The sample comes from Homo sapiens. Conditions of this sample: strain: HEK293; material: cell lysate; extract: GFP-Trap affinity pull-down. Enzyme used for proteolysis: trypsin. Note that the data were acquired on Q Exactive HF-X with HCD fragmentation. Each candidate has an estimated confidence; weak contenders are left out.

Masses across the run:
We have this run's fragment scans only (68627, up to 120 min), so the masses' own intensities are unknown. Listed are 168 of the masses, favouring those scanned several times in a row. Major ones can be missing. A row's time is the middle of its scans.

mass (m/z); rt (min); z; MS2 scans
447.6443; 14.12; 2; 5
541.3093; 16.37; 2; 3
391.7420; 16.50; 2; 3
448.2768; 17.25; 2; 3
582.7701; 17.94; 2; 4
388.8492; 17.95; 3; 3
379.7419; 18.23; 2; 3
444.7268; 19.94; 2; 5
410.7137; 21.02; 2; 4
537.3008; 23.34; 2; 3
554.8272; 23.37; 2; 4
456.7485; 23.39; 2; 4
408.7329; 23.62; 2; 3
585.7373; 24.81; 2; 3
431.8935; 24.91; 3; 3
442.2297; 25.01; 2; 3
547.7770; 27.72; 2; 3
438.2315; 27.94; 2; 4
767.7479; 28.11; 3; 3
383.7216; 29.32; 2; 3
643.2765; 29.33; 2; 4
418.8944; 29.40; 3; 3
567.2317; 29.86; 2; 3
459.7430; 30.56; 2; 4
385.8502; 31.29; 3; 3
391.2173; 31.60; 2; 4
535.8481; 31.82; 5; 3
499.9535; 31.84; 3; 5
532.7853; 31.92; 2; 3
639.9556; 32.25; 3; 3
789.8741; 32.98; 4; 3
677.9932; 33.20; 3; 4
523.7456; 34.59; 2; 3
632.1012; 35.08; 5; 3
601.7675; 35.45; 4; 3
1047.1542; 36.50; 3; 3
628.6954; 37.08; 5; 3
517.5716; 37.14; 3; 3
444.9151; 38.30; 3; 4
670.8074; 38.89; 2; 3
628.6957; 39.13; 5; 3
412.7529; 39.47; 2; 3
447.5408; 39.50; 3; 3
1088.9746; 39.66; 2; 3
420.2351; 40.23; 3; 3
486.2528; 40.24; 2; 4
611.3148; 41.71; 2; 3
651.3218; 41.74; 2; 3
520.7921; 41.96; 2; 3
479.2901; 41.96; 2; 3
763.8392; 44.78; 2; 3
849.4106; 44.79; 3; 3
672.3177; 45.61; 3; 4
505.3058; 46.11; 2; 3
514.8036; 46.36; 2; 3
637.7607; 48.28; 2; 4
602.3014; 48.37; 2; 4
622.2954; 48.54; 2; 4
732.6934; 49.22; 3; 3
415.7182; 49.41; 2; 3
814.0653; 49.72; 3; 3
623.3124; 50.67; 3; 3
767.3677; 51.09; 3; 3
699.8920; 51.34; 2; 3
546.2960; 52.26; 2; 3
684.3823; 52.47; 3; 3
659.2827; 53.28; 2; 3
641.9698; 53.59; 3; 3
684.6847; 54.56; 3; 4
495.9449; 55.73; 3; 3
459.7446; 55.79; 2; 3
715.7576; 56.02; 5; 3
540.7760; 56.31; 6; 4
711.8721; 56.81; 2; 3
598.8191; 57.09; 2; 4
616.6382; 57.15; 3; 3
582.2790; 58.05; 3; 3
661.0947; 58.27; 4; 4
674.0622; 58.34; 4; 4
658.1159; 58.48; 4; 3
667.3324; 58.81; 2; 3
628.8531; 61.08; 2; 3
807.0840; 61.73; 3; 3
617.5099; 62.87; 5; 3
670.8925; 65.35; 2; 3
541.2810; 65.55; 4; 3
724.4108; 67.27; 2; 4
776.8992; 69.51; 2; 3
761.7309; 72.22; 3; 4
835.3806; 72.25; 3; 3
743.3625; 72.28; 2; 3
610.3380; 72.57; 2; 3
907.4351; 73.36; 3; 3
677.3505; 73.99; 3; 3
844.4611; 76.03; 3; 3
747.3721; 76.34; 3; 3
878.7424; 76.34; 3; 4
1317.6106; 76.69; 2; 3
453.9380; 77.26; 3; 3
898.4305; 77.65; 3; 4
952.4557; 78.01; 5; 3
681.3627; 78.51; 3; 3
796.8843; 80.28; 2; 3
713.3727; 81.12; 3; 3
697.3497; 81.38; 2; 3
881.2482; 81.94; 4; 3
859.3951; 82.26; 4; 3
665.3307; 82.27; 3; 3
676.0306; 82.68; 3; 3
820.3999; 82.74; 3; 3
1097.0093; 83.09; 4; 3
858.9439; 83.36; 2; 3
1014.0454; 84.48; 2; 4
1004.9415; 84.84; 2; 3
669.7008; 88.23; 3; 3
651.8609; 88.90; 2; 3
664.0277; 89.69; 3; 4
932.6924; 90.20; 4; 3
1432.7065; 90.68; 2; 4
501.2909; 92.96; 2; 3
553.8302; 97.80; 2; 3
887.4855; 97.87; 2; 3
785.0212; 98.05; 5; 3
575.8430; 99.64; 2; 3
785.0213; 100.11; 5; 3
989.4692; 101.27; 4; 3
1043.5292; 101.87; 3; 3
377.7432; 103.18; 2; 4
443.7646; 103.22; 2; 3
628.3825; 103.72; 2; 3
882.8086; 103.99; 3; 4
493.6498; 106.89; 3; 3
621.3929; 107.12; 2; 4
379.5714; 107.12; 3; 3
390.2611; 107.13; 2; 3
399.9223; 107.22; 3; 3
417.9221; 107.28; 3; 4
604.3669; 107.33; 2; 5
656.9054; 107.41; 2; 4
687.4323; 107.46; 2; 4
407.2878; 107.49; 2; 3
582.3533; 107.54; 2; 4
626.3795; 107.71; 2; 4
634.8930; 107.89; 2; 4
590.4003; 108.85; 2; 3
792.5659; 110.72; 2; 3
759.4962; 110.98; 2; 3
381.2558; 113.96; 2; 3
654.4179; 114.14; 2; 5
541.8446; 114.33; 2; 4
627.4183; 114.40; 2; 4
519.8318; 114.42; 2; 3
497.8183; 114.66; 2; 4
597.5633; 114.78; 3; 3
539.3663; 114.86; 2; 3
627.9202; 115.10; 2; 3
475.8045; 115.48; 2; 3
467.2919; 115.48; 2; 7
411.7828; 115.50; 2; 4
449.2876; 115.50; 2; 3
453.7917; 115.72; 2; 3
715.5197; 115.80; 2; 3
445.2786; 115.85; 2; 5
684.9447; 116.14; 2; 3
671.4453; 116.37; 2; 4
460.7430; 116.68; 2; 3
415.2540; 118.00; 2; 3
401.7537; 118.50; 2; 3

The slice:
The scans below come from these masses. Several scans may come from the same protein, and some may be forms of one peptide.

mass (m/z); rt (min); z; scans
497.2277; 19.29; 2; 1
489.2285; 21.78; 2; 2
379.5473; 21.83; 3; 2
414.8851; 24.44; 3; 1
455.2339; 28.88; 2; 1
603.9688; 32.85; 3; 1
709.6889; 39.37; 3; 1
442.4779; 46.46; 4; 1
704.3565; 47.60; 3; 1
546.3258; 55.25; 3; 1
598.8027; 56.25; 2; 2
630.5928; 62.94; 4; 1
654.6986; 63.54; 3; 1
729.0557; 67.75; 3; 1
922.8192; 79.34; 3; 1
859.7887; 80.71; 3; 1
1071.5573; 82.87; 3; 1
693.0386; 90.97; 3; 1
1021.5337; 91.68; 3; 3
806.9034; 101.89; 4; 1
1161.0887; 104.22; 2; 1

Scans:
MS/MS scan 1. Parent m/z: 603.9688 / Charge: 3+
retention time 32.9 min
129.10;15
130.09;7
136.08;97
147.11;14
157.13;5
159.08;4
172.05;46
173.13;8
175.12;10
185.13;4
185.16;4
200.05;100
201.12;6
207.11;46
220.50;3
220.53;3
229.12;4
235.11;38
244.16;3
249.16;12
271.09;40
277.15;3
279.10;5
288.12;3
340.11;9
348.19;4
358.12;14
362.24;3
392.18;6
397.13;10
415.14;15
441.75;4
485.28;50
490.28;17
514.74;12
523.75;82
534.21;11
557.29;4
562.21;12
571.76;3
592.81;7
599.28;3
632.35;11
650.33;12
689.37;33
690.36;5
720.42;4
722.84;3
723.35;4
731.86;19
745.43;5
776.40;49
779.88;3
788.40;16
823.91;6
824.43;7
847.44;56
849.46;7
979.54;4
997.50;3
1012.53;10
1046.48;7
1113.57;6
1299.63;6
Proposed peptide: YALYDATYETKESKK 99%
Source protein: Cofilin-1 (CFL1, P23528) (or a close relative)
Peak identities: y1-H2O = 129.10 | y1-NH3 = 130.09 | Imm-Y = 136.08 | y1 = 147.11 | a2 = 207.11 | b2 = 235.11 | internal DAT = 288.12 | b3 = 348.19 | y3 = 362.24 | internal LYD = 392.18 | y9²⁺ = 557.29 | y10²⁺ = 592.81 | y11²⁺ = 650.33 | y6 = 720.42 | y12-H2O²⁺ = 722.84 | y12-NH3²⁺ = 723.35 | y12²⁺ = 731.86 | y13-NH3²⁺ = 779.88 | y13²⁺ = 788.40 | y14²⁺ = 823.91 | y7 = 849.46 | y8 = 1012.53 | y9 = 1113.57 | y11 = 1299.63

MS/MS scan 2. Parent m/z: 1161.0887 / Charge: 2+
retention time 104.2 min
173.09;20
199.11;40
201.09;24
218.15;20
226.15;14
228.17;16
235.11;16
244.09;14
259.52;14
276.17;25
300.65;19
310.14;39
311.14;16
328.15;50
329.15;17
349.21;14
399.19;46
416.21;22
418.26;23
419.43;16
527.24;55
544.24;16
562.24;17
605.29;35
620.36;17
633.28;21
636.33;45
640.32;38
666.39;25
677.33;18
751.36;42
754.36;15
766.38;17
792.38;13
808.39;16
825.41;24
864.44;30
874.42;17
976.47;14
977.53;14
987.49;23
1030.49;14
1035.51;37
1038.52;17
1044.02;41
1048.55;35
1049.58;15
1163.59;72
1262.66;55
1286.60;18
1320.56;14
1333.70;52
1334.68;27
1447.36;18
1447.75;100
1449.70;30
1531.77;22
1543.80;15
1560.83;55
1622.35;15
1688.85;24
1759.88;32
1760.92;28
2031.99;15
Proposed peptide: YAPTEAQLNAVDALIDSMSLAK 99%
Source protein: X-ray repair cross-complementing protein 5 (XRCC5, P13010)
Peak identities: y2 = 218.15 | b2 = 235.11 | internal PTE-H2O = 310.14 | internal PTE = 328.15 | internal APTE = 399.19 | y4 = 418.26 | internal PTEAQ = 527.24 | b5-H2O = 544.24 | b5 = 562.24 | a6 = 605.29 | b6 = 633.28 | y6 = 636.33 | internal PTEAQL = 640.32 | y7 = 751.36 | y8 = 864.44 | b8 = 874.42 | y9 = 977.53 | y20-NH3²⁺ = 1035.51 | y20²⁺ = 1044.02 | y10 = 1048.55 | y11 = 1163.59 | y12 = 1262.66 | y13 = 1333.70 | y14 = 1447.75 | y15-NH3 = 1543.80 | y15 = 1560.83 | y16 = 1688.85

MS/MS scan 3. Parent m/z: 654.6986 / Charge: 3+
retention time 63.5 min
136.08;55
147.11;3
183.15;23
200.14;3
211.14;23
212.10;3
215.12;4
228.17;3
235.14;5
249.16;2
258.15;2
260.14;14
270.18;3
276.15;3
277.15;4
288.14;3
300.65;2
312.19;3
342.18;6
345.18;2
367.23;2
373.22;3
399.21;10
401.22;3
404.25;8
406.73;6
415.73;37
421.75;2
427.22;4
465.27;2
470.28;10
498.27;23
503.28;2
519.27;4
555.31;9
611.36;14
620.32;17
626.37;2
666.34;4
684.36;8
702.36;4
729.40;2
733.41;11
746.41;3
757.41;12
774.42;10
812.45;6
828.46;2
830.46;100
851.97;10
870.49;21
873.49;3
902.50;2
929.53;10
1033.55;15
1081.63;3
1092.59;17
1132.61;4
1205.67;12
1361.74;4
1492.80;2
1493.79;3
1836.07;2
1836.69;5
Proposed peptide: MKPLMGVIYVPLTDKEK 99%
Source protein: Protein-L-isoaspartate(D-aspartate) O-methyltransferase (PCMT1, P22061)
Peak identities: Imm-Y = 136.08 | y1 = 147.11 | internal PL-CO = 183.15 | internal PL = 211.14 | internal IY-CO = 249.16 | y2-H2O = 258.15 | b2 = 260.14 | internal GVI = 270.18 | y2 = 276.15 | internal IY = 277.15 | internal MGV = 288.14 | internal PLT = 312.19 | internal PLM = 342.18 | internal TDK = 345.18 | internal PLMG = 399.21 | internal LMGV = 401.22 | y3 = 404.25 | y7-H2O²⁺ = 406.73 | y7²⁺ = 415.73 | internal PLTD = 427.22 | y8²⁺ = 465.27 | b4 = 470.28 | internal PLMGV = 498.27 | y4 = 519.27 | internal PLTDK = 555.31 | internal PLMGVI = 611.36 | y5 = 620.32 | internal PLTDKE = 684.36 | y6 = 733.41 | b7 = 757.41 | y7-H2O = 812.45 | y7 = 830.46 | y15²⁺ = 851.97 | b8 = 870.49 | y8 = 929.53 | b9 = 1033.55 | y9 = 1092.59 | b10 = 1132.61 | y10 = 1205.67 | y13 = 1492.80

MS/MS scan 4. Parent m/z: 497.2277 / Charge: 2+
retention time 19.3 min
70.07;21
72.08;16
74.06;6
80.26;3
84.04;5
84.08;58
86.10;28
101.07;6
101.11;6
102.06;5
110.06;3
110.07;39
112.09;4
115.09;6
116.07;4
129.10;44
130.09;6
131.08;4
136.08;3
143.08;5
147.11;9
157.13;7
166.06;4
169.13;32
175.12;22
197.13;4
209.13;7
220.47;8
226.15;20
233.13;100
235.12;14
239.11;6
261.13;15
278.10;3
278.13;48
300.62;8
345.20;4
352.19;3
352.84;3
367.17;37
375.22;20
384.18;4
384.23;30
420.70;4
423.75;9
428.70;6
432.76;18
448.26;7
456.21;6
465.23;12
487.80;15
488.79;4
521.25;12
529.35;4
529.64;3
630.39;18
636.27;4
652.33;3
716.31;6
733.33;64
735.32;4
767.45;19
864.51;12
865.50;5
Proposed peptide: M(+15.99)LPDKDCR 99%
Source protein: Cofilin-1 (CFL1, P23528)
Peak identities: Imm-P = 70.07 | Imm-K-NH3 = 84.08 | Imm-L/I = 86.10 | Imm-K = 101.11 | Imm-R-NH3 = 112.09 | y1 = 175.12 | b2-CH4SO = 197.13 | a2 = 233.13 | b2 = 261.13 | y2 = 278.13 | y6²⁺ = 367.17 | internal PDKD = 456.21 | p-CH4SO²⁺ = 465.23 | y4 = 521.25 | y5 = 636.27 | b6-CH4SO = 652.33 | y6 = 733.33

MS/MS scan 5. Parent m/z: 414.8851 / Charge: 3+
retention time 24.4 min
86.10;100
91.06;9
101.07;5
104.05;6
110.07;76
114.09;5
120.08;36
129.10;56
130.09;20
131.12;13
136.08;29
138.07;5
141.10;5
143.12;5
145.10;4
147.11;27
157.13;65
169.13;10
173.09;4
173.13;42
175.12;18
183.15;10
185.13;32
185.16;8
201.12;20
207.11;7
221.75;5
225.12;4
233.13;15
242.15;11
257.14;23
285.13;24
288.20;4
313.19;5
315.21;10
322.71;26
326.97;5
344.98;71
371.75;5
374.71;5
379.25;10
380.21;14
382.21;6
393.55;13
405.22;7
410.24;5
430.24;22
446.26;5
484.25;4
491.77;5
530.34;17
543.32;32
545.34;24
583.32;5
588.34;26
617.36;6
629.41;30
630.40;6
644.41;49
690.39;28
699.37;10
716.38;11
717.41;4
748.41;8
Proposed peptide: M(+15.99)IYASSKDAIK 99%
Source protein: Cofilin-1 (CFL1, P23528) (or a close relative)
Peak identities: Imm-L/I = 86.10 | Imm-M = 104.05 | y1-H2O = 129.10 | y1-NH3 = 130.09 | Imm-Y = 136.08 | y1 = 147.11 | a2 = 233.13 | y7²⁺ = 374.71 | p-CH4SO³⁺ = 393.55 | y8²⁺ = 410.24 | y4 = 446.26 | y9²⁺ = 491.77 | y7 = 748.41

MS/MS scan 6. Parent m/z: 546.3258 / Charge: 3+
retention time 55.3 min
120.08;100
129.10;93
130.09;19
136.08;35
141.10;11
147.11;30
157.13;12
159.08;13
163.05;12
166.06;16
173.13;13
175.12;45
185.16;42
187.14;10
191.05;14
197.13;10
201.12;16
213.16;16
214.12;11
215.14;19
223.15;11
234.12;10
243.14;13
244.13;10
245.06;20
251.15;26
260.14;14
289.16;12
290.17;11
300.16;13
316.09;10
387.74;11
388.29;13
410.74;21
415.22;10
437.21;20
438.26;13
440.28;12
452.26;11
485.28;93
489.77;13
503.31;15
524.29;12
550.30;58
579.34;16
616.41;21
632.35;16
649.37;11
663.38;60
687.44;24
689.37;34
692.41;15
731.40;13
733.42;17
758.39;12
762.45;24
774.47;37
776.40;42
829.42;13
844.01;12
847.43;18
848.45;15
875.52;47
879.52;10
Proposed peptide: IHGEILVTSAIDKLK 99%
Source protein: Threonine--tRNA ligase 2, cytoplasmic (TARS3, A2RTX5)
Peak identities: y1-H2O = 129.10 | y1-NH3 = 130.09 | y1 = 147.11 | a2 = 223.15 | b2 = 251.15 | internal GEI = 300.16 | y7²⁺ = 387.74 | y3 = 388.29 | b4 = 437.21 | y8²⁺ = 438.26 | y4 = 503.31 | b5 = 550.30 | y5 = 616.41 | b6 = 663.38 | y6 = 687.44 | b7 = 762.45 | y7 = 774.47 | y8 = 875.52

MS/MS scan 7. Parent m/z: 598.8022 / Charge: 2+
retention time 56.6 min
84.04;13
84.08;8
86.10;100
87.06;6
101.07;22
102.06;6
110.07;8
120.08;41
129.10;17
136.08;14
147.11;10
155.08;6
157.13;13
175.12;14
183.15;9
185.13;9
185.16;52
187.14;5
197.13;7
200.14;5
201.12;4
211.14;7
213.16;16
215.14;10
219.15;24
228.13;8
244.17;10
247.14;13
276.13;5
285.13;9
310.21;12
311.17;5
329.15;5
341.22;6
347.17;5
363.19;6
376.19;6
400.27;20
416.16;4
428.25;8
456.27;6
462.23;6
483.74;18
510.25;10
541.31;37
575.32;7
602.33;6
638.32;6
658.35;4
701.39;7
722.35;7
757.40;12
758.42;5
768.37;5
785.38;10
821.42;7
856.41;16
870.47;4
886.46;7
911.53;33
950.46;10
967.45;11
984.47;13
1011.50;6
Proposed peptide: VFEVM(+15.99)LATDR 99%
Source protein: Protein-L-isoaspartate(D-aspartate) O-methyltransferase (PCMT1, P22061)
Peak identities: Imm-E-H2O = 84.04 | Imm-L/I = 86.10 | Imm-E = 102.06 | Imm-F = 120.08 | y1 = 175.12 | a2 = 219.15 | b2 = 247.14 | b3 = 376.19 | y4 = 462.23 | y5 = 575.32 | y6-CH4SO = 658.35 | y6 = 722.35 | y7 = 821.42 | y8 = 950.46
Probably co-isolated: LVQAFQFTDK, 2+, precursor 598.82. Ions: y1 = 147.11 | b2 = 213.16 | b3 = 341.22 | y3 = 363.19 | y4 = 510.25 | y5 = 638.32 | y6 = 785.38 | y7 = 856.41 | y8 = 984.47

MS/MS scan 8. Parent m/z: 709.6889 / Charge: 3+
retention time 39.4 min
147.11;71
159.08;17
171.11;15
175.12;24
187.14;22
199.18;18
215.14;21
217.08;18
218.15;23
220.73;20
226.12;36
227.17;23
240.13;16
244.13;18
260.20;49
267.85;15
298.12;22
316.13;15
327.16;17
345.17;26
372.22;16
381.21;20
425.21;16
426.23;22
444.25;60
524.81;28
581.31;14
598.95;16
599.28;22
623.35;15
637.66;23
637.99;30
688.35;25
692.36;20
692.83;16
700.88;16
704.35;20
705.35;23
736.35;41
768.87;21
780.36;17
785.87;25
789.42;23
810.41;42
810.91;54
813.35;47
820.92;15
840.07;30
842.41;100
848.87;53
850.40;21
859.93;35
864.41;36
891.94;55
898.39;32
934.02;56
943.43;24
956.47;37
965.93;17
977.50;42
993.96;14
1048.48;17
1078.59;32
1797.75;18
Proposed peptide: TDKVFEVM(+15.99)LATDRSHYAK 99%
Source protein: Protein-L-isoaspartate(D-aspartate) O-methyltransferase (PCMT1, P22061)
Peak identities: y1 = 147.11 | b2 = 217.08 | y2 = 218.15 | b3-H2O = 327.16 | b3 = 345.17 | y3 = 381.21 | b4-H2O = 426.23 | b4 = 444.25 | y10²⁺ = 581.31 | y16³⁺ = 637.66 | y16³⁺ M+1 = 637.99 | p-CH4SO³⁺ = 688.35 | y12²⁺ = 704.35 | y13²⁺ = 768.87 | y14-CH4SO²⁺ = 810.41 | y14-CH4SO²⁺ M+1 = 810.91 | y14²⁺ = 842.41 | y15²⁺ = 891.94

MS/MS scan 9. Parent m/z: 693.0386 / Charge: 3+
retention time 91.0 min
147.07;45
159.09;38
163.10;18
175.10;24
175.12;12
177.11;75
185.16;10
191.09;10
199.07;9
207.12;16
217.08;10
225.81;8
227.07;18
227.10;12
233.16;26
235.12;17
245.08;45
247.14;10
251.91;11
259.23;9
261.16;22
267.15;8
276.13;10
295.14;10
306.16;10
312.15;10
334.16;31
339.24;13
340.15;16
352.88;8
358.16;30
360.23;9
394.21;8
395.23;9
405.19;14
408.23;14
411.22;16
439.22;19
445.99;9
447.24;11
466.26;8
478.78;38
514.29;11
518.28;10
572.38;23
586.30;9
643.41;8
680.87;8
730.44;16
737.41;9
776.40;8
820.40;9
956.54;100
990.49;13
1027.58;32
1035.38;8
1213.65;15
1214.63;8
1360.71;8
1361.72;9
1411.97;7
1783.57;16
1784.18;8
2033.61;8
Proposed peptide: EDLVFIFWAPESAPLKSK 99%
Source protein: Cofilin-1 (CFL1, P23528) (or a close relative)
Peak identities: Imm-W = 159.09 | a2 = 217.08 | b2-H2O = 227.07 | internal PE = 227.10 | internal FI-CO = 233.16 | b2 = 245.08 | internal VF = 247.14 | internal FI = 261.16 | internal FW-CO = 306.16 | internal FW = 334.16 | internal PLK = 339.24 | b3-H2O = 340.15 | b3 = 358.16 | internal LVF = 360.23 | internal FWA = 405.19 | internal FIF = 408.23 | b4-H2O = 439.22 | internal IFW = 447.24 | y9²⁺ = 478.78 | y10²⁺ = 514.29 | internal IFWA = 518.28 | y5 = 572.38 | b5-H2O = 586.30 | y6 = 643.41 | y12²⁺ = 680.87 | y7 = 730.44 | y13²⁺ = 737.41 | y9 = 956.54 | y10 = 1027.58 | y11 = 1213.65 | y12 = 1360.71 | y12 M+1 = 1361.72

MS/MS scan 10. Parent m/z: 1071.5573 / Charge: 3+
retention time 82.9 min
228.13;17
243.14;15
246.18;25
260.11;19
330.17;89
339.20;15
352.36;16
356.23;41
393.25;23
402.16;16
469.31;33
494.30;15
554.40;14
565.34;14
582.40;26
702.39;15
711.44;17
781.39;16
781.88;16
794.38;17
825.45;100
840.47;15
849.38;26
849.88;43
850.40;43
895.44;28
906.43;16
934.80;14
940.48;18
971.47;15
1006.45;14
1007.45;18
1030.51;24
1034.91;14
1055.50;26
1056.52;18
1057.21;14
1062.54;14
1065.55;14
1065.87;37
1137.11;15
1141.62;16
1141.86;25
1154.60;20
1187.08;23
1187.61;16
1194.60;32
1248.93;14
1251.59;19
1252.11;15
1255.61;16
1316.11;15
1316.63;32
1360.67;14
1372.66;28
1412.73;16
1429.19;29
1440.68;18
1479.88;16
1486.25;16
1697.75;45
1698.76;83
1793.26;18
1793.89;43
Proposed peptide: KNIILEEGKEILVGDVGQTVDDPYATFVK with a sodium ion in place of a proton (+21.982 Da) (unlocalised) 90%
Source protein: Cofilin-1 (CFL1, P23528)
Peak identities: b2 = 243.14 | y2 = 246.18 | b3-NH3 = 339.20 | b3 = 356.23 | y3 = 393.25 | b4 = 469.31 | y4 = 494.30 | a5 = 554.40 | y5 = 565.34 | b5 = 582.40 | b6 = 711.44 | y7 = 825.45 | b7 = 840.47 | y8 = 940.48 | y9 = 1055.50 | p-H2O³⁺ = 1065.55 | p-NH3³⁺ = 1065.87 | b21²⁺ = 1137.11 | y22²⁺ = 1187.08 | b22²⁺ = 1194.60 | y11 = 1255.61 | y25²⁺ = 1372.66 | y13 = 1440.68 | b13 = 1479.88

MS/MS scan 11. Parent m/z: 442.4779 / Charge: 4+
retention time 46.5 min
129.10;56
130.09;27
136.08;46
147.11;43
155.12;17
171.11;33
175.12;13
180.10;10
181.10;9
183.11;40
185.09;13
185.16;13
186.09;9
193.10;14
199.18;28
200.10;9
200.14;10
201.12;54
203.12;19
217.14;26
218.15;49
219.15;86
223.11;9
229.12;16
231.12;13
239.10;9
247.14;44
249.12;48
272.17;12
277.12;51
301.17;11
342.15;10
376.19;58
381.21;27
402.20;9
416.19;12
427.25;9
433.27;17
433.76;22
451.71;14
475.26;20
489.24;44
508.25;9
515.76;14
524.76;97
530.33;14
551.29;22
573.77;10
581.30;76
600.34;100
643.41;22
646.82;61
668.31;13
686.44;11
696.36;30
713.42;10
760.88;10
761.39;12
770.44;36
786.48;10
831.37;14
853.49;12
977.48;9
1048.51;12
Against scan 8, the neutral mass is about 360.16 Da lighter. The peaks in common include that scan's y1, y2, y3 and y10²⁺.
Proposed peptide: VFEVMLATDRSHYAK 99%
Source protein: Protein-L-isoaspartate(D-aspartate) O-methyltransferase (PCMT1, P22061)
Peak identities: y1-H2O = 129.10 | y1-NH3 = 130.09 | Imm-Y = 136.08 | y1 = 147.11 | y2-H2O = 200.14 | y2-NH3 = 201.12 | internal VM-CO = 203.12 | y2 = 218.15 | a2 = 219.15 | internal EV = 229.12 | internal VM = 231.12 | b2 = 247.14 | internal FE-CO = 249.12 | internal FE = 277.12 | b3 = 376.19 | y3 = 381.21 | b4 = 475.26 | y8²⁺ = 489.24 | y9-H2O²⁺ = 515.76 | y9²⁺ = 524.76 | y10²⁺ = 581.30 | y11²⁺ = 646.82 | y12²⁺ = 696.36 | y13²⁺ = 760.88 | y13²⁺ M+1 = 761.39 | y8 = 977.48 | y9 = 1048.51

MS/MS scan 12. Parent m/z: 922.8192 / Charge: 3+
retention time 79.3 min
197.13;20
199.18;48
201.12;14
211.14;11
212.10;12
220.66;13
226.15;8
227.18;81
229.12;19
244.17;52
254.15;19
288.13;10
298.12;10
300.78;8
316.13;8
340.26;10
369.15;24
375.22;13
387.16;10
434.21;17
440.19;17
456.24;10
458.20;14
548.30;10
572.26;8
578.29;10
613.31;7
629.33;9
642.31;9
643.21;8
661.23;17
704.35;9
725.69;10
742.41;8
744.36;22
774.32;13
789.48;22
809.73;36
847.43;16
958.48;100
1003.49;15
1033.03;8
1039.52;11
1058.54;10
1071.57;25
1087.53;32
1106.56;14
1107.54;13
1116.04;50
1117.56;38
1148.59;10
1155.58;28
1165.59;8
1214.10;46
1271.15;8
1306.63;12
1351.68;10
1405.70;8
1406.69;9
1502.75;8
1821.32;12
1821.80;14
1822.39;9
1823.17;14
Proposed peptide: LILPVGPAGGNQMLEQYDKLQDGS(-18.01)IK 20%; or LILPVGPAGGNQMLEQYDKLQD(-18.01)GSIK 20%
The doubt is over which residue is modified.
Source protein: Protein-L-isoaspartate(D-aspartate) O-methyltransferase (PCMT1, P22061), if the peptide is right
Peak identities, taking the likeliest candidate: a2 = 199.18 | b2 = 227.18 | internal PVG = 254.15 | b3 = 340.26 | y6 = 629.33 | y7 = 742.41 | y23³⁺ = 809.73 | y24³⁺ = 847.43 | y18²⁺ = 1003.49 | y20²⁺ = 1087.53 | y21-NH3²⁺ = 1107.54 | y21²⁺ = 1116.04 | y10 = 1148.59 | y22²⁺ = 1165.59 | y23²⁺ = 1214.10 | y12 = 1405.70 | y12 M+1 = 1406.69

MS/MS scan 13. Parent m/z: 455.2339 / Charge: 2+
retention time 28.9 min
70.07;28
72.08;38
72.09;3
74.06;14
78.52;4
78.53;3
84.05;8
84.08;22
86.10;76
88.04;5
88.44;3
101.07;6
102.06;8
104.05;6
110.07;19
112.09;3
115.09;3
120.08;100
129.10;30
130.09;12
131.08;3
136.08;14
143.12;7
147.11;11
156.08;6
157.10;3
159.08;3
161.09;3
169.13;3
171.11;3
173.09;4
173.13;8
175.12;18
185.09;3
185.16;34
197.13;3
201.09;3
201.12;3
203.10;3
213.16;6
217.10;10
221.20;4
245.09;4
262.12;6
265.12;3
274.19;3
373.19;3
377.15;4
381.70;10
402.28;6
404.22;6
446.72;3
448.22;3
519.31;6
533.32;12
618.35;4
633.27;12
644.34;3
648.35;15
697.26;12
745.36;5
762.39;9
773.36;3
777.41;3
Proposed peptide: FNDMKVR 99%
Source protein: Cofilin-1 (CFL1, P23528) (or a close relative)
Peak identities: Imm-V = 72.08 | Imm-K-NH3 = 84.08 | Imm-D = 88.04 | Imm-M = 104.05 | Imm-R-NH3 = 112.09 | Imm-F = 120.08 | y1 = 175.12 | b2-NH3 = 245.09 | b2 = 262.12 | y2 = 274.19 | y6-NH3²⁺ = 373.19 | b3 = 377.15 | y6²⁺ = 381.70 | y3 = 402.28 | p-NH3²⁺ = 446.72 | y4 = 533.32 | y5 = 648.35 | y6-NH3 = 745.36 | y6 = 762.39

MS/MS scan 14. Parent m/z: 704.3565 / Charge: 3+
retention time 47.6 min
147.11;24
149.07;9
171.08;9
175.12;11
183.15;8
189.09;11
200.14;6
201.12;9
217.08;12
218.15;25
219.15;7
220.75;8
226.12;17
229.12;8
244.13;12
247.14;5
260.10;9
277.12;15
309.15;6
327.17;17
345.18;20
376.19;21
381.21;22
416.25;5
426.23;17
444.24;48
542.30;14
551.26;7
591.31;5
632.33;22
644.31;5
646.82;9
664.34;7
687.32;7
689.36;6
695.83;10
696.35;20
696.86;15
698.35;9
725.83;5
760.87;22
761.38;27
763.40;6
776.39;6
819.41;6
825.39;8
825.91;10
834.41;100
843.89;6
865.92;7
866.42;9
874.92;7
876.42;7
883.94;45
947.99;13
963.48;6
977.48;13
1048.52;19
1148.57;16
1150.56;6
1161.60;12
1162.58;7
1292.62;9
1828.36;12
Relative to scan 8, the neutral mass is about 16.00 Da lighter. Recurring here: scan 8's b2, b3, b4, y1, y2 and y3. Moved by the same mass, divided by the ion's charge: that scan's y12²⁺ to 696.35, y13²⁺ to 760.87, y14²⁺ to 834.41, y15²⁺ to 883.94, y16³⁺ to 632.33.
Proposed peptide: TDKVFEVMLATDRSHYAK 99%
Source protein: Protein-L-isoaspartate(D-aspartate) O-methyltransferase (PCMT1, P22061)
Peak identities: y1 = 147.11 | a2 = 189.09 | y2-H2O = 200.14 | y2-NH3 = 201.12 | b2 = 217.08 | y2 = 218.15 | internal VF-CO = 219.15 | internal EV = 229.12 | internal DK = 244.13 | internal VF = 247.14 | internal FE = 277.12 | b3-H2O = 327.17 | b3 = 345.18 | internal VFE = 376.19 | y3 = 381.21 | a4 = 416.25 | b4-H2O = 426.23 | b4 = 444.24 | b5 = 591.31 | y16³⁺ = 632.33 | y11²⁺ = 646.82 | y12²⁺ = 696.35 | p-H2O³⁺ = 698.35 | y13²⁺ = 760.87 | y13²⁺ M+1 = 761.38 | b7 = 819.41 | y14-H2O²⁺ = 825.39 | y14-NH3²⁺ = 825.91 | y14²⁺ = 834.41 | b15²⁺ = 865.92 | b15²⁺ M+1 = 866.42 | y7 = 876.42 | y15²⁺ = 883.94 | y16²⁺ = 947.99 | y8 = 977.48 | y9 = 1048.52 | y10 = 1161.60 | y11 = 1292.62

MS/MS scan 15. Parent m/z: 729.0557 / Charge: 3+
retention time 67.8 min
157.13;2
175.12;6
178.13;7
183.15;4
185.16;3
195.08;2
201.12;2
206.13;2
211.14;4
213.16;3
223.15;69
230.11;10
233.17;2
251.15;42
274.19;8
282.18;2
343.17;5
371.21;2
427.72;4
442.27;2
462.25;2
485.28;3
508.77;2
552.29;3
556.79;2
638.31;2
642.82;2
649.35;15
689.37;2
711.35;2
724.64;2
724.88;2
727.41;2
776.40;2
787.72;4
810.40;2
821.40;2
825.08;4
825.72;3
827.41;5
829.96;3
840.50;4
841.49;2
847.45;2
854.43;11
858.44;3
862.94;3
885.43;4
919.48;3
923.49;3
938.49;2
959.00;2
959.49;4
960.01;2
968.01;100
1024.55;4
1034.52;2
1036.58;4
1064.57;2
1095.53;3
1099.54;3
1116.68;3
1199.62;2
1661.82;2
Proposed peptide: HIPLAPGSDWRDLPNIEVR 99%
Source protein: DNA (cytosine-5)-methyltransferase 1 (DNMT1, P26358)
Peak identities: y1 = 175.12 | internal IP-CO = 183.15 | internal IP = 211.14 | a2 = 223.15 | b2 = 251.15 | y2 = 274.19 | internal PLA = 282.18 | y10²⁺ = 649.35 | y6 = 727.41 | y14²⁺ = 827.41 | y7 = 840.50 | y15-NH3²⁺ = 854.43 | y15²⁺ = 862.94 | y16²⁺ = 919.48 | y8-NH3 = 938.49 | y17-H2O²⁺ = 959.00 | y17-NH3²⁺ = 959.49 | y17²⁺ = 968.01 | y18²⁺ = 1024.55

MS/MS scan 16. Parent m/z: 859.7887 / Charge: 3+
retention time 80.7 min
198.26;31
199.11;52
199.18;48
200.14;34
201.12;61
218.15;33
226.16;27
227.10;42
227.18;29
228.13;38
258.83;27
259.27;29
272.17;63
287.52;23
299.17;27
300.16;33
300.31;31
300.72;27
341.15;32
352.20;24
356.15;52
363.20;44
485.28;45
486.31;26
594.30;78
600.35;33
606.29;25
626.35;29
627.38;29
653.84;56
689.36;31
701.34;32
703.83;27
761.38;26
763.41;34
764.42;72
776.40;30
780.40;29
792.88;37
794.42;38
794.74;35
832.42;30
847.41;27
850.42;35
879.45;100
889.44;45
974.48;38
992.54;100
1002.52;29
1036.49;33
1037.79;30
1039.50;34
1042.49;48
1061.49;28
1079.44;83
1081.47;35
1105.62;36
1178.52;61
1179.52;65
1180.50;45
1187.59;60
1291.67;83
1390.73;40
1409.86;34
Proposed peptide: KYAPTEAQLNAVDALIDSMSLAKK 90%
Source protein: X-ray repair cross-complementing protein 5 (XRCC5, P13010)
Peak identities: internal LNA = 299.17 | b3 = 363.20 | b11²⁺ = 594.30 | b13²⁺ = 701.34 | b7 = 761.38 | y7 = 764.42 | y8 = 879.45 | b8 = 889.44 | y9 = 992.54 | b9 = 1002.52 | y10 = 1105.62 | b11 = 1187.59 | y12 = 1291.67 | y13 = 1390.73

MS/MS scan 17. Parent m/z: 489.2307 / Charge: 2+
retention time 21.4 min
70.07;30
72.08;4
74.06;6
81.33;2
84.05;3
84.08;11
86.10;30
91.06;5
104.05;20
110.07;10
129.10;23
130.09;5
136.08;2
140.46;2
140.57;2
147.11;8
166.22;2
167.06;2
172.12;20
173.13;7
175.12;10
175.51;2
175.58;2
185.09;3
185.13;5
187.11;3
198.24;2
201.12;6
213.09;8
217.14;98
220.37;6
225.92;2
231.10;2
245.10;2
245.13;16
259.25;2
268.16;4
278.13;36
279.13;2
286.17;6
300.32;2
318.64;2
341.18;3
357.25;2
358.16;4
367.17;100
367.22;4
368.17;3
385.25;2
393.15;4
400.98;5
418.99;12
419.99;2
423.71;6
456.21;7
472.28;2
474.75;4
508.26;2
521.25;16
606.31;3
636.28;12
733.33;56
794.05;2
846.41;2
Relative to scan 4, the neutral mass is about 15.99 Da lighter. The peaks in common include that scan's y1, y2, y4, y5, y6 and y6²⁺. Shifted by that mass: that scan's b2 to 245.13.
Proposed peptide: MLPDKDCR 99%
Source protein: Cofilin-1 (CFL1, P23528)
Peak identities: Imm-P = 70.07 | Imm-K-NH3 = 84.08 | Imm-L/I = 86.10 | Imm-M = 104.05 | y1 = 175.12 | internal PD-CO = 185.09 | internal PD = 213.09 | a2 = 217.14 | b2 = 245.13 | y2 = 278.13 | y5²⁺ = 318.64 | internal PDK = 341.18 | y6-H2O²⁺ = 358.16 | y6²⁺ = 367.17 | y3 = 393.15 | y7²⁺ = 423.71 | internal PDKD = 456.21 | y4 = 521.25 | y5 = 636.28 | y6 = 733.33 | y7 = 846.41

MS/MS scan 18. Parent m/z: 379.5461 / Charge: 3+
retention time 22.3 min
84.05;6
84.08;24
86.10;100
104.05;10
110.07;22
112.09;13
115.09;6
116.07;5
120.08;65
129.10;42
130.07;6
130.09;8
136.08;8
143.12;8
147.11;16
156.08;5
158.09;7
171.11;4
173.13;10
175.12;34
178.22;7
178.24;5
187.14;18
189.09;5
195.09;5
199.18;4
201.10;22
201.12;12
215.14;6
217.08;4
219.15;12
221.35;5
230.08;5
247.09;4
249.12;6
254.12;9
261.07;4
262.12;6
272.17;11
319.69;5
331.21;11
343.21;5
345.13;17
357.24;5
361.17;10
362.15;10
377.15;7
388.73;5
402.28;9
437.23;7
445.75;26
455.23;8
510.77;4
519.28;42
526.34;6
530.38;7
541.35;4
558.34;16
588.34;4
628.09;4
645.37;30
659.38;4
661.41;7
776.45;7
Proposed peptide: VFNDMKVRK 99%
Source protein: Cofilin-1 (CFL1, P23528) (or a close relative)
Peak identities: Imm-K-NH3 = 84.08 | Imm-M = 104.05 | Imm-R-NH3 = 112.09 | Imm-F = 120.08 | y1-H2O = 129.10 | y1-NH3 = 130.09 | y1 = 147.11 | a2 = 219.15 | y5²⁺ = 331.21 | internal FND = 377.15 | y6²⁺ = 388.73 | y3 = 402.28 | y7-NH3²⁺ = 437.23 | y7²⁺ = 445.75 | y8-NH3²⁺ = 510.77 | y8²⁺ = 519.28 | y4 = 530.38 | y5 = 661.41 | y6 = 776.45

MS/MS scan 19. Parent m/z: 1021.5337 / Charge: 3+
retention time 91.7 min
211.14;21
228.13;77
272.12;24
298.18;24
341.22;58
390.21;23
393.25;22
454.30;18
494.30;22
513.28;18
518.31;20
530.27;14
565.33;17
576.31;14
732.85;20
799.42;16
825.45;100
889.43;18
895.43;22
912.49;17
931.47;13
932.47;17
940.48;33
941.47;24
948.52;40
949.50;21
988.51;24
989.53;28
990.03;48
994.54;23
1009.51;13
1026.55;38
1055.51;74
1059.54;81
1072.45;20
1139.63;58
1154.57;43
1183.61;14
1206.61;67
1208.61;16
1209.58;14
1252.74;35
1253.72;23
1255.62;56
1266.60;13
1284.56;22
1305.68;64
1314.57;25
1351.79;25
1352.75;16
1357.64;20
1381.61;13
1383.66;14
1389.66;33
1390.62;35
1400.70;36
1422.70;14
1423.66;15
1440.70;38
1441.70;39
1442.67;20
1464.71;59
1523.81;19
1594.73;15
Relative to scan 10, the neutral mass is about 150.07 Da lighter. The peaks in common include that scan's y3, y4, y5, y7, y8, y9, y11 and y13.
Proposed peptide: NIILEEGKEILVGDVGQTVDDPYATFVK 99%
Source protein: Cofilin-1 (CFL1, P23528)
Peak identities: b2 = 228.13 | internal VGD = 272.12 | b3 = 341.22 | y3 = 393.25 | b4 = 454.30 | y4 = 494.30 | y5 = 565.33 | y7 = 825.45 | y8 = 940.48 | b9-NH3 = 1009.51 | b9 = 1026.55 | y9 = 1055.51 | b10 = 1139.63 | y10 = 1154.57 | y11 = 1255.62 | b12 = 1351.79 | y12 = 1383.66 | b26-NH3²⁺ = 1400.70 | y13-H2O = 1422.70 | y13-NH3 = 1423.66 | y13 = 1440.70 | y13 M+1 = 1441.70 | b14 = 1523.81
Probably co-isolated: KIGYNPDTVAFVPISGWNGDNMLEPSANM(+15.99)PWFKGWK, 4+, precursor 1021.49. Ions: y3 = 390.21 | y4 = 518.31 | b5 = 576.31 | b8 = 889.43 | b9 = 988.51 | b10 = 1059.54 | b11 = 1206.61 | y9 = 1209.58 | b12 = 1305.68 | y12 = 1464.71

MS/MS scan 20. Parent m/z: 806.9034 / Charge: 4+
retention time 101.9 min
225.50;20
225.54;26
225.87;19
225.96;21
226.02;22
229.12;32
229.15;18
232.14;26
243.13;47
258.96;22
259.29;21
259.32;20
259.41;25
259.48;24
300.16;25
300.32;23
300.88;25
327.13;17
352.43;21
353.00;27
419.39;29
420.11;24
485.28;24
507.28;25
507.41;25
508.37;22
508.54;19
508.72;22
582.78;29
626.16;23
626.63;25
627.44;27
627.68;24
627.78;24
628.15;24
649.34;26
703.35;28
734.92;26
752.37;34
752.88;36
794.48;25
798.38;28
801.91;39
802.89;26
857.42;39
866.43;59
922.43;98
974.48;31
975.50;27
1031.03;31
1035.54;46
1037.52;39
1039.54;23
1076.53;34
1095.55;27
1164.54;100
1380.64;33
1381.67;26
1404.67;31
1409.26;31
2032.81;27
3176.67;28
Proposed peptide: SLRTEYGDLELCIEVVDNVQDAIDHIHK 90%
Source protein: Delta-1-pyrroline-5-carboxylate synthase (ALDH18A1, P54886)
Peak identities: b10²⁺ = 582.78 | y5 = 649.34 | y13²⁺ = 752.37 | y13²⁺ M+1 = 752.88 | y14²⁺ = 801.91 | b14-H2O²⁺ = 802.89 | y15-H2O²⁺ = 857.42 | y15²⁺ = 866.43 | b8 = 922.43 | y17²⁺ = 974.48 | y18²⁺ = 1031.03 | y9 = 1076.53 | y19²⁺ = 1095.55 | b10 = 1164.54 | b12 = 1380.64 | y12 = 1404.67

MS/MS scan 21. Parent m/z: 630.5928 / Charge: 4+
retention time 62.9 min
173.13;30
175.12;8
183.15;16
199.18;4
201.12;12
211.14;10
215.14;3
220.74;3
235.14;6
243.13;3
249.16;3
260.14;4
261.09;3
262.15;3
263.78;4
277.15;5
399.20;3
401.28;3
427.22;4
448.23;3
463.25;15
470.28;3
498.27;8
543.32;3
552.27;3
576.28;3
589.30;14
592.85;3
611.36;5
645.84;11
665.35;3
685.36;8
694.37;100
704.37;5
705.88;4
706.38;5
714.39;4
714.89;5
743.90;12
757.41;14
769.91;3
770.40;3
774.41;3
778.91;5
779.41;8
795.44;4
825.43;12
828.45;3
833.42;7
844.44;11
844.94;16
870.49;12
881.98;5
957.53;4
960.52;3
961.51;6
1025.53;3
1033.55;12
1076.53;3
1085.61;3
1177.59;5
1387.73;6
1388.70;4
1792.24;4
Compared with scan 3, the neutral mass is about 557.27 Da heavier. Recurring here: that scan's b2, b4, b7, b8 and b9. Moved by the same mass: that scan's y1 to 704.37 (y5 here), y2 to 833.42 (y6 here), y3 to 961.51 (y7 here), y4 to 1076.53 (y8 here), y5 to 1177.59 (y9 here).
Proposed peptide: MKPLMGVIYVPLTDKEKQWSR 99%
Source protein: Protein-L-isoaspartate(D-aspartate) O-methyltransferase (PCMT1, P22061)
Peak identities: y1 = 175.12 | internal PL-CO = 183.15 | internal PL = 211.14 | internal LT = 215.14 | internal IY-CO = 249.16 | b2 = 260.14 | y2 = 262.15 | internal IY = 277.15 | internal PLMG = 399.20 | internal PLTD = 427.22 | y3 = 448.23 | y11³⁺ = 463.25 | b4 = 470.28 | internal PLMGV = 498.27 | y4 = 576.28 | y9²⁺ = 589.30 | internal PLMGVI = 611.36 | y10²⁺ = 645.84 | y11-H2O²⁺ = 685.36 | y11²⁺ = 694.37 | y5 = 704.37 | y12²⁺ = 743.90 | b7 = 757.41 | y13²⁺ = 825.43 | y6 = 833.42 | b8 = 870.49 | y14²⁺ = 881.98 | y7 = 961.51 | y17²⁺ = 1025.53 | b9 = 1033.55 | y8 = 1076.53 | y9 = 1177.59 | y11 = 1387.73

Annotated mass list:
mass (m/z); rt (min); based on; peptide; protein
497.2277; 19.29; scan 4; M(+15.99)LPDKDCR; CFL1
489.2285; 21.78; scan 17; MLPDKDCR; CFL1
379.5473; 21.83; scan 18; VFNDMKVRK; CFL1 (or a close relative)
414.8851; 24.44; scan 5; M(+15.99)IYASSKDAIK; CFL1 (or a close relative)
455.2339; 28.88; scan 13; FNDMKVR; CFL1 (or a close relative)
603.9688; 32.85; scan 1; YALYDATYETKESKK; CFL1 (or a close relative)
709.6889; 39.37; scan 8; TDKVFEVM(+15.99)LATDRSHYAK; PCMT1
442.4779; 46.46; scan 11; VFEVMLATDRSHYAK; PCMT1
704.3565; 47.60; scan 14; TDKVFEVMLATDRSHYAK; PCMT1
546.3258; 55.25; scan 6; IHGEILVTSAIDKLK; TARS3
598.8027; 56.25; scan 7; VFEVM(+15.99)LATDR; PCMT1
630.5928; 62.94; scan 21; MKPLMGVIYVPLTDKEKQWSR; PCMT1
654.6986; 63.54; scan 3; MKPLMGVIYVPLTDKEK; PCMT1
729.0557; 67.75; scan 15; HIPLAPGSDWRDLPNIEVR; DNMT1
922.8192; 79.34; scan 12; LILPVGPAGGNQMLEQYDKLQDGS(-18.01)IK (only a guess); PCMT1, if the peptide is right
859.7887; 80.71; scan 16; KYAPTEAQLNAVDALIDSMSLAKK; XRCC5
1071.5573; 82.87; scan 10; KNIILEEGKEILVGDVGQTVDDPYATFVK plus a sodium ion in place of a proton (+21.982 Da), site not determined; CFL1
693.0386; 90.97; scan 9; EDLVFIFWAPESAPLKSK; CFL1 (or a close relative)
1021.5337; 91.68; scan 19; NIILEEGKEILVGDVGQTVDDPYATFVK; CFL1
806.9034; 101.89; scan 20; SLRTEYGDLELCIEVVDNVQDAIDHIHK; ALDH18A1
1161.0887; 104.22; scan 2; YAPTEAQLNAVDALIDSMSLAK; XRCC5

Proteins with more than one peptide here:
- Scans 1, 4, 5, 9, 10, 13, 17, 18 and 19: 8 peptides of Cofilin-1 (CFL1, P23528). These scans cover residues 14-22 and 45-125 of its 166 residues. 5 of the peptides could also come from a close relative.
- Scans 2 and 16: 2 peptides of X-ray repair cross-complementing protein 5 (XRCC5, P13010). These scans cover residues 443-466 of its 732 residues.
- Scans 3, 7, 8, 11, 14 and 21: 5 peptides of Protein-L-isoaspartate(D-aspartate) O-methyltransferase (PCMT1, P22061). These scans cover residues 25-42 and 205-225 of its 227 residues. Scan 12 may belong here too.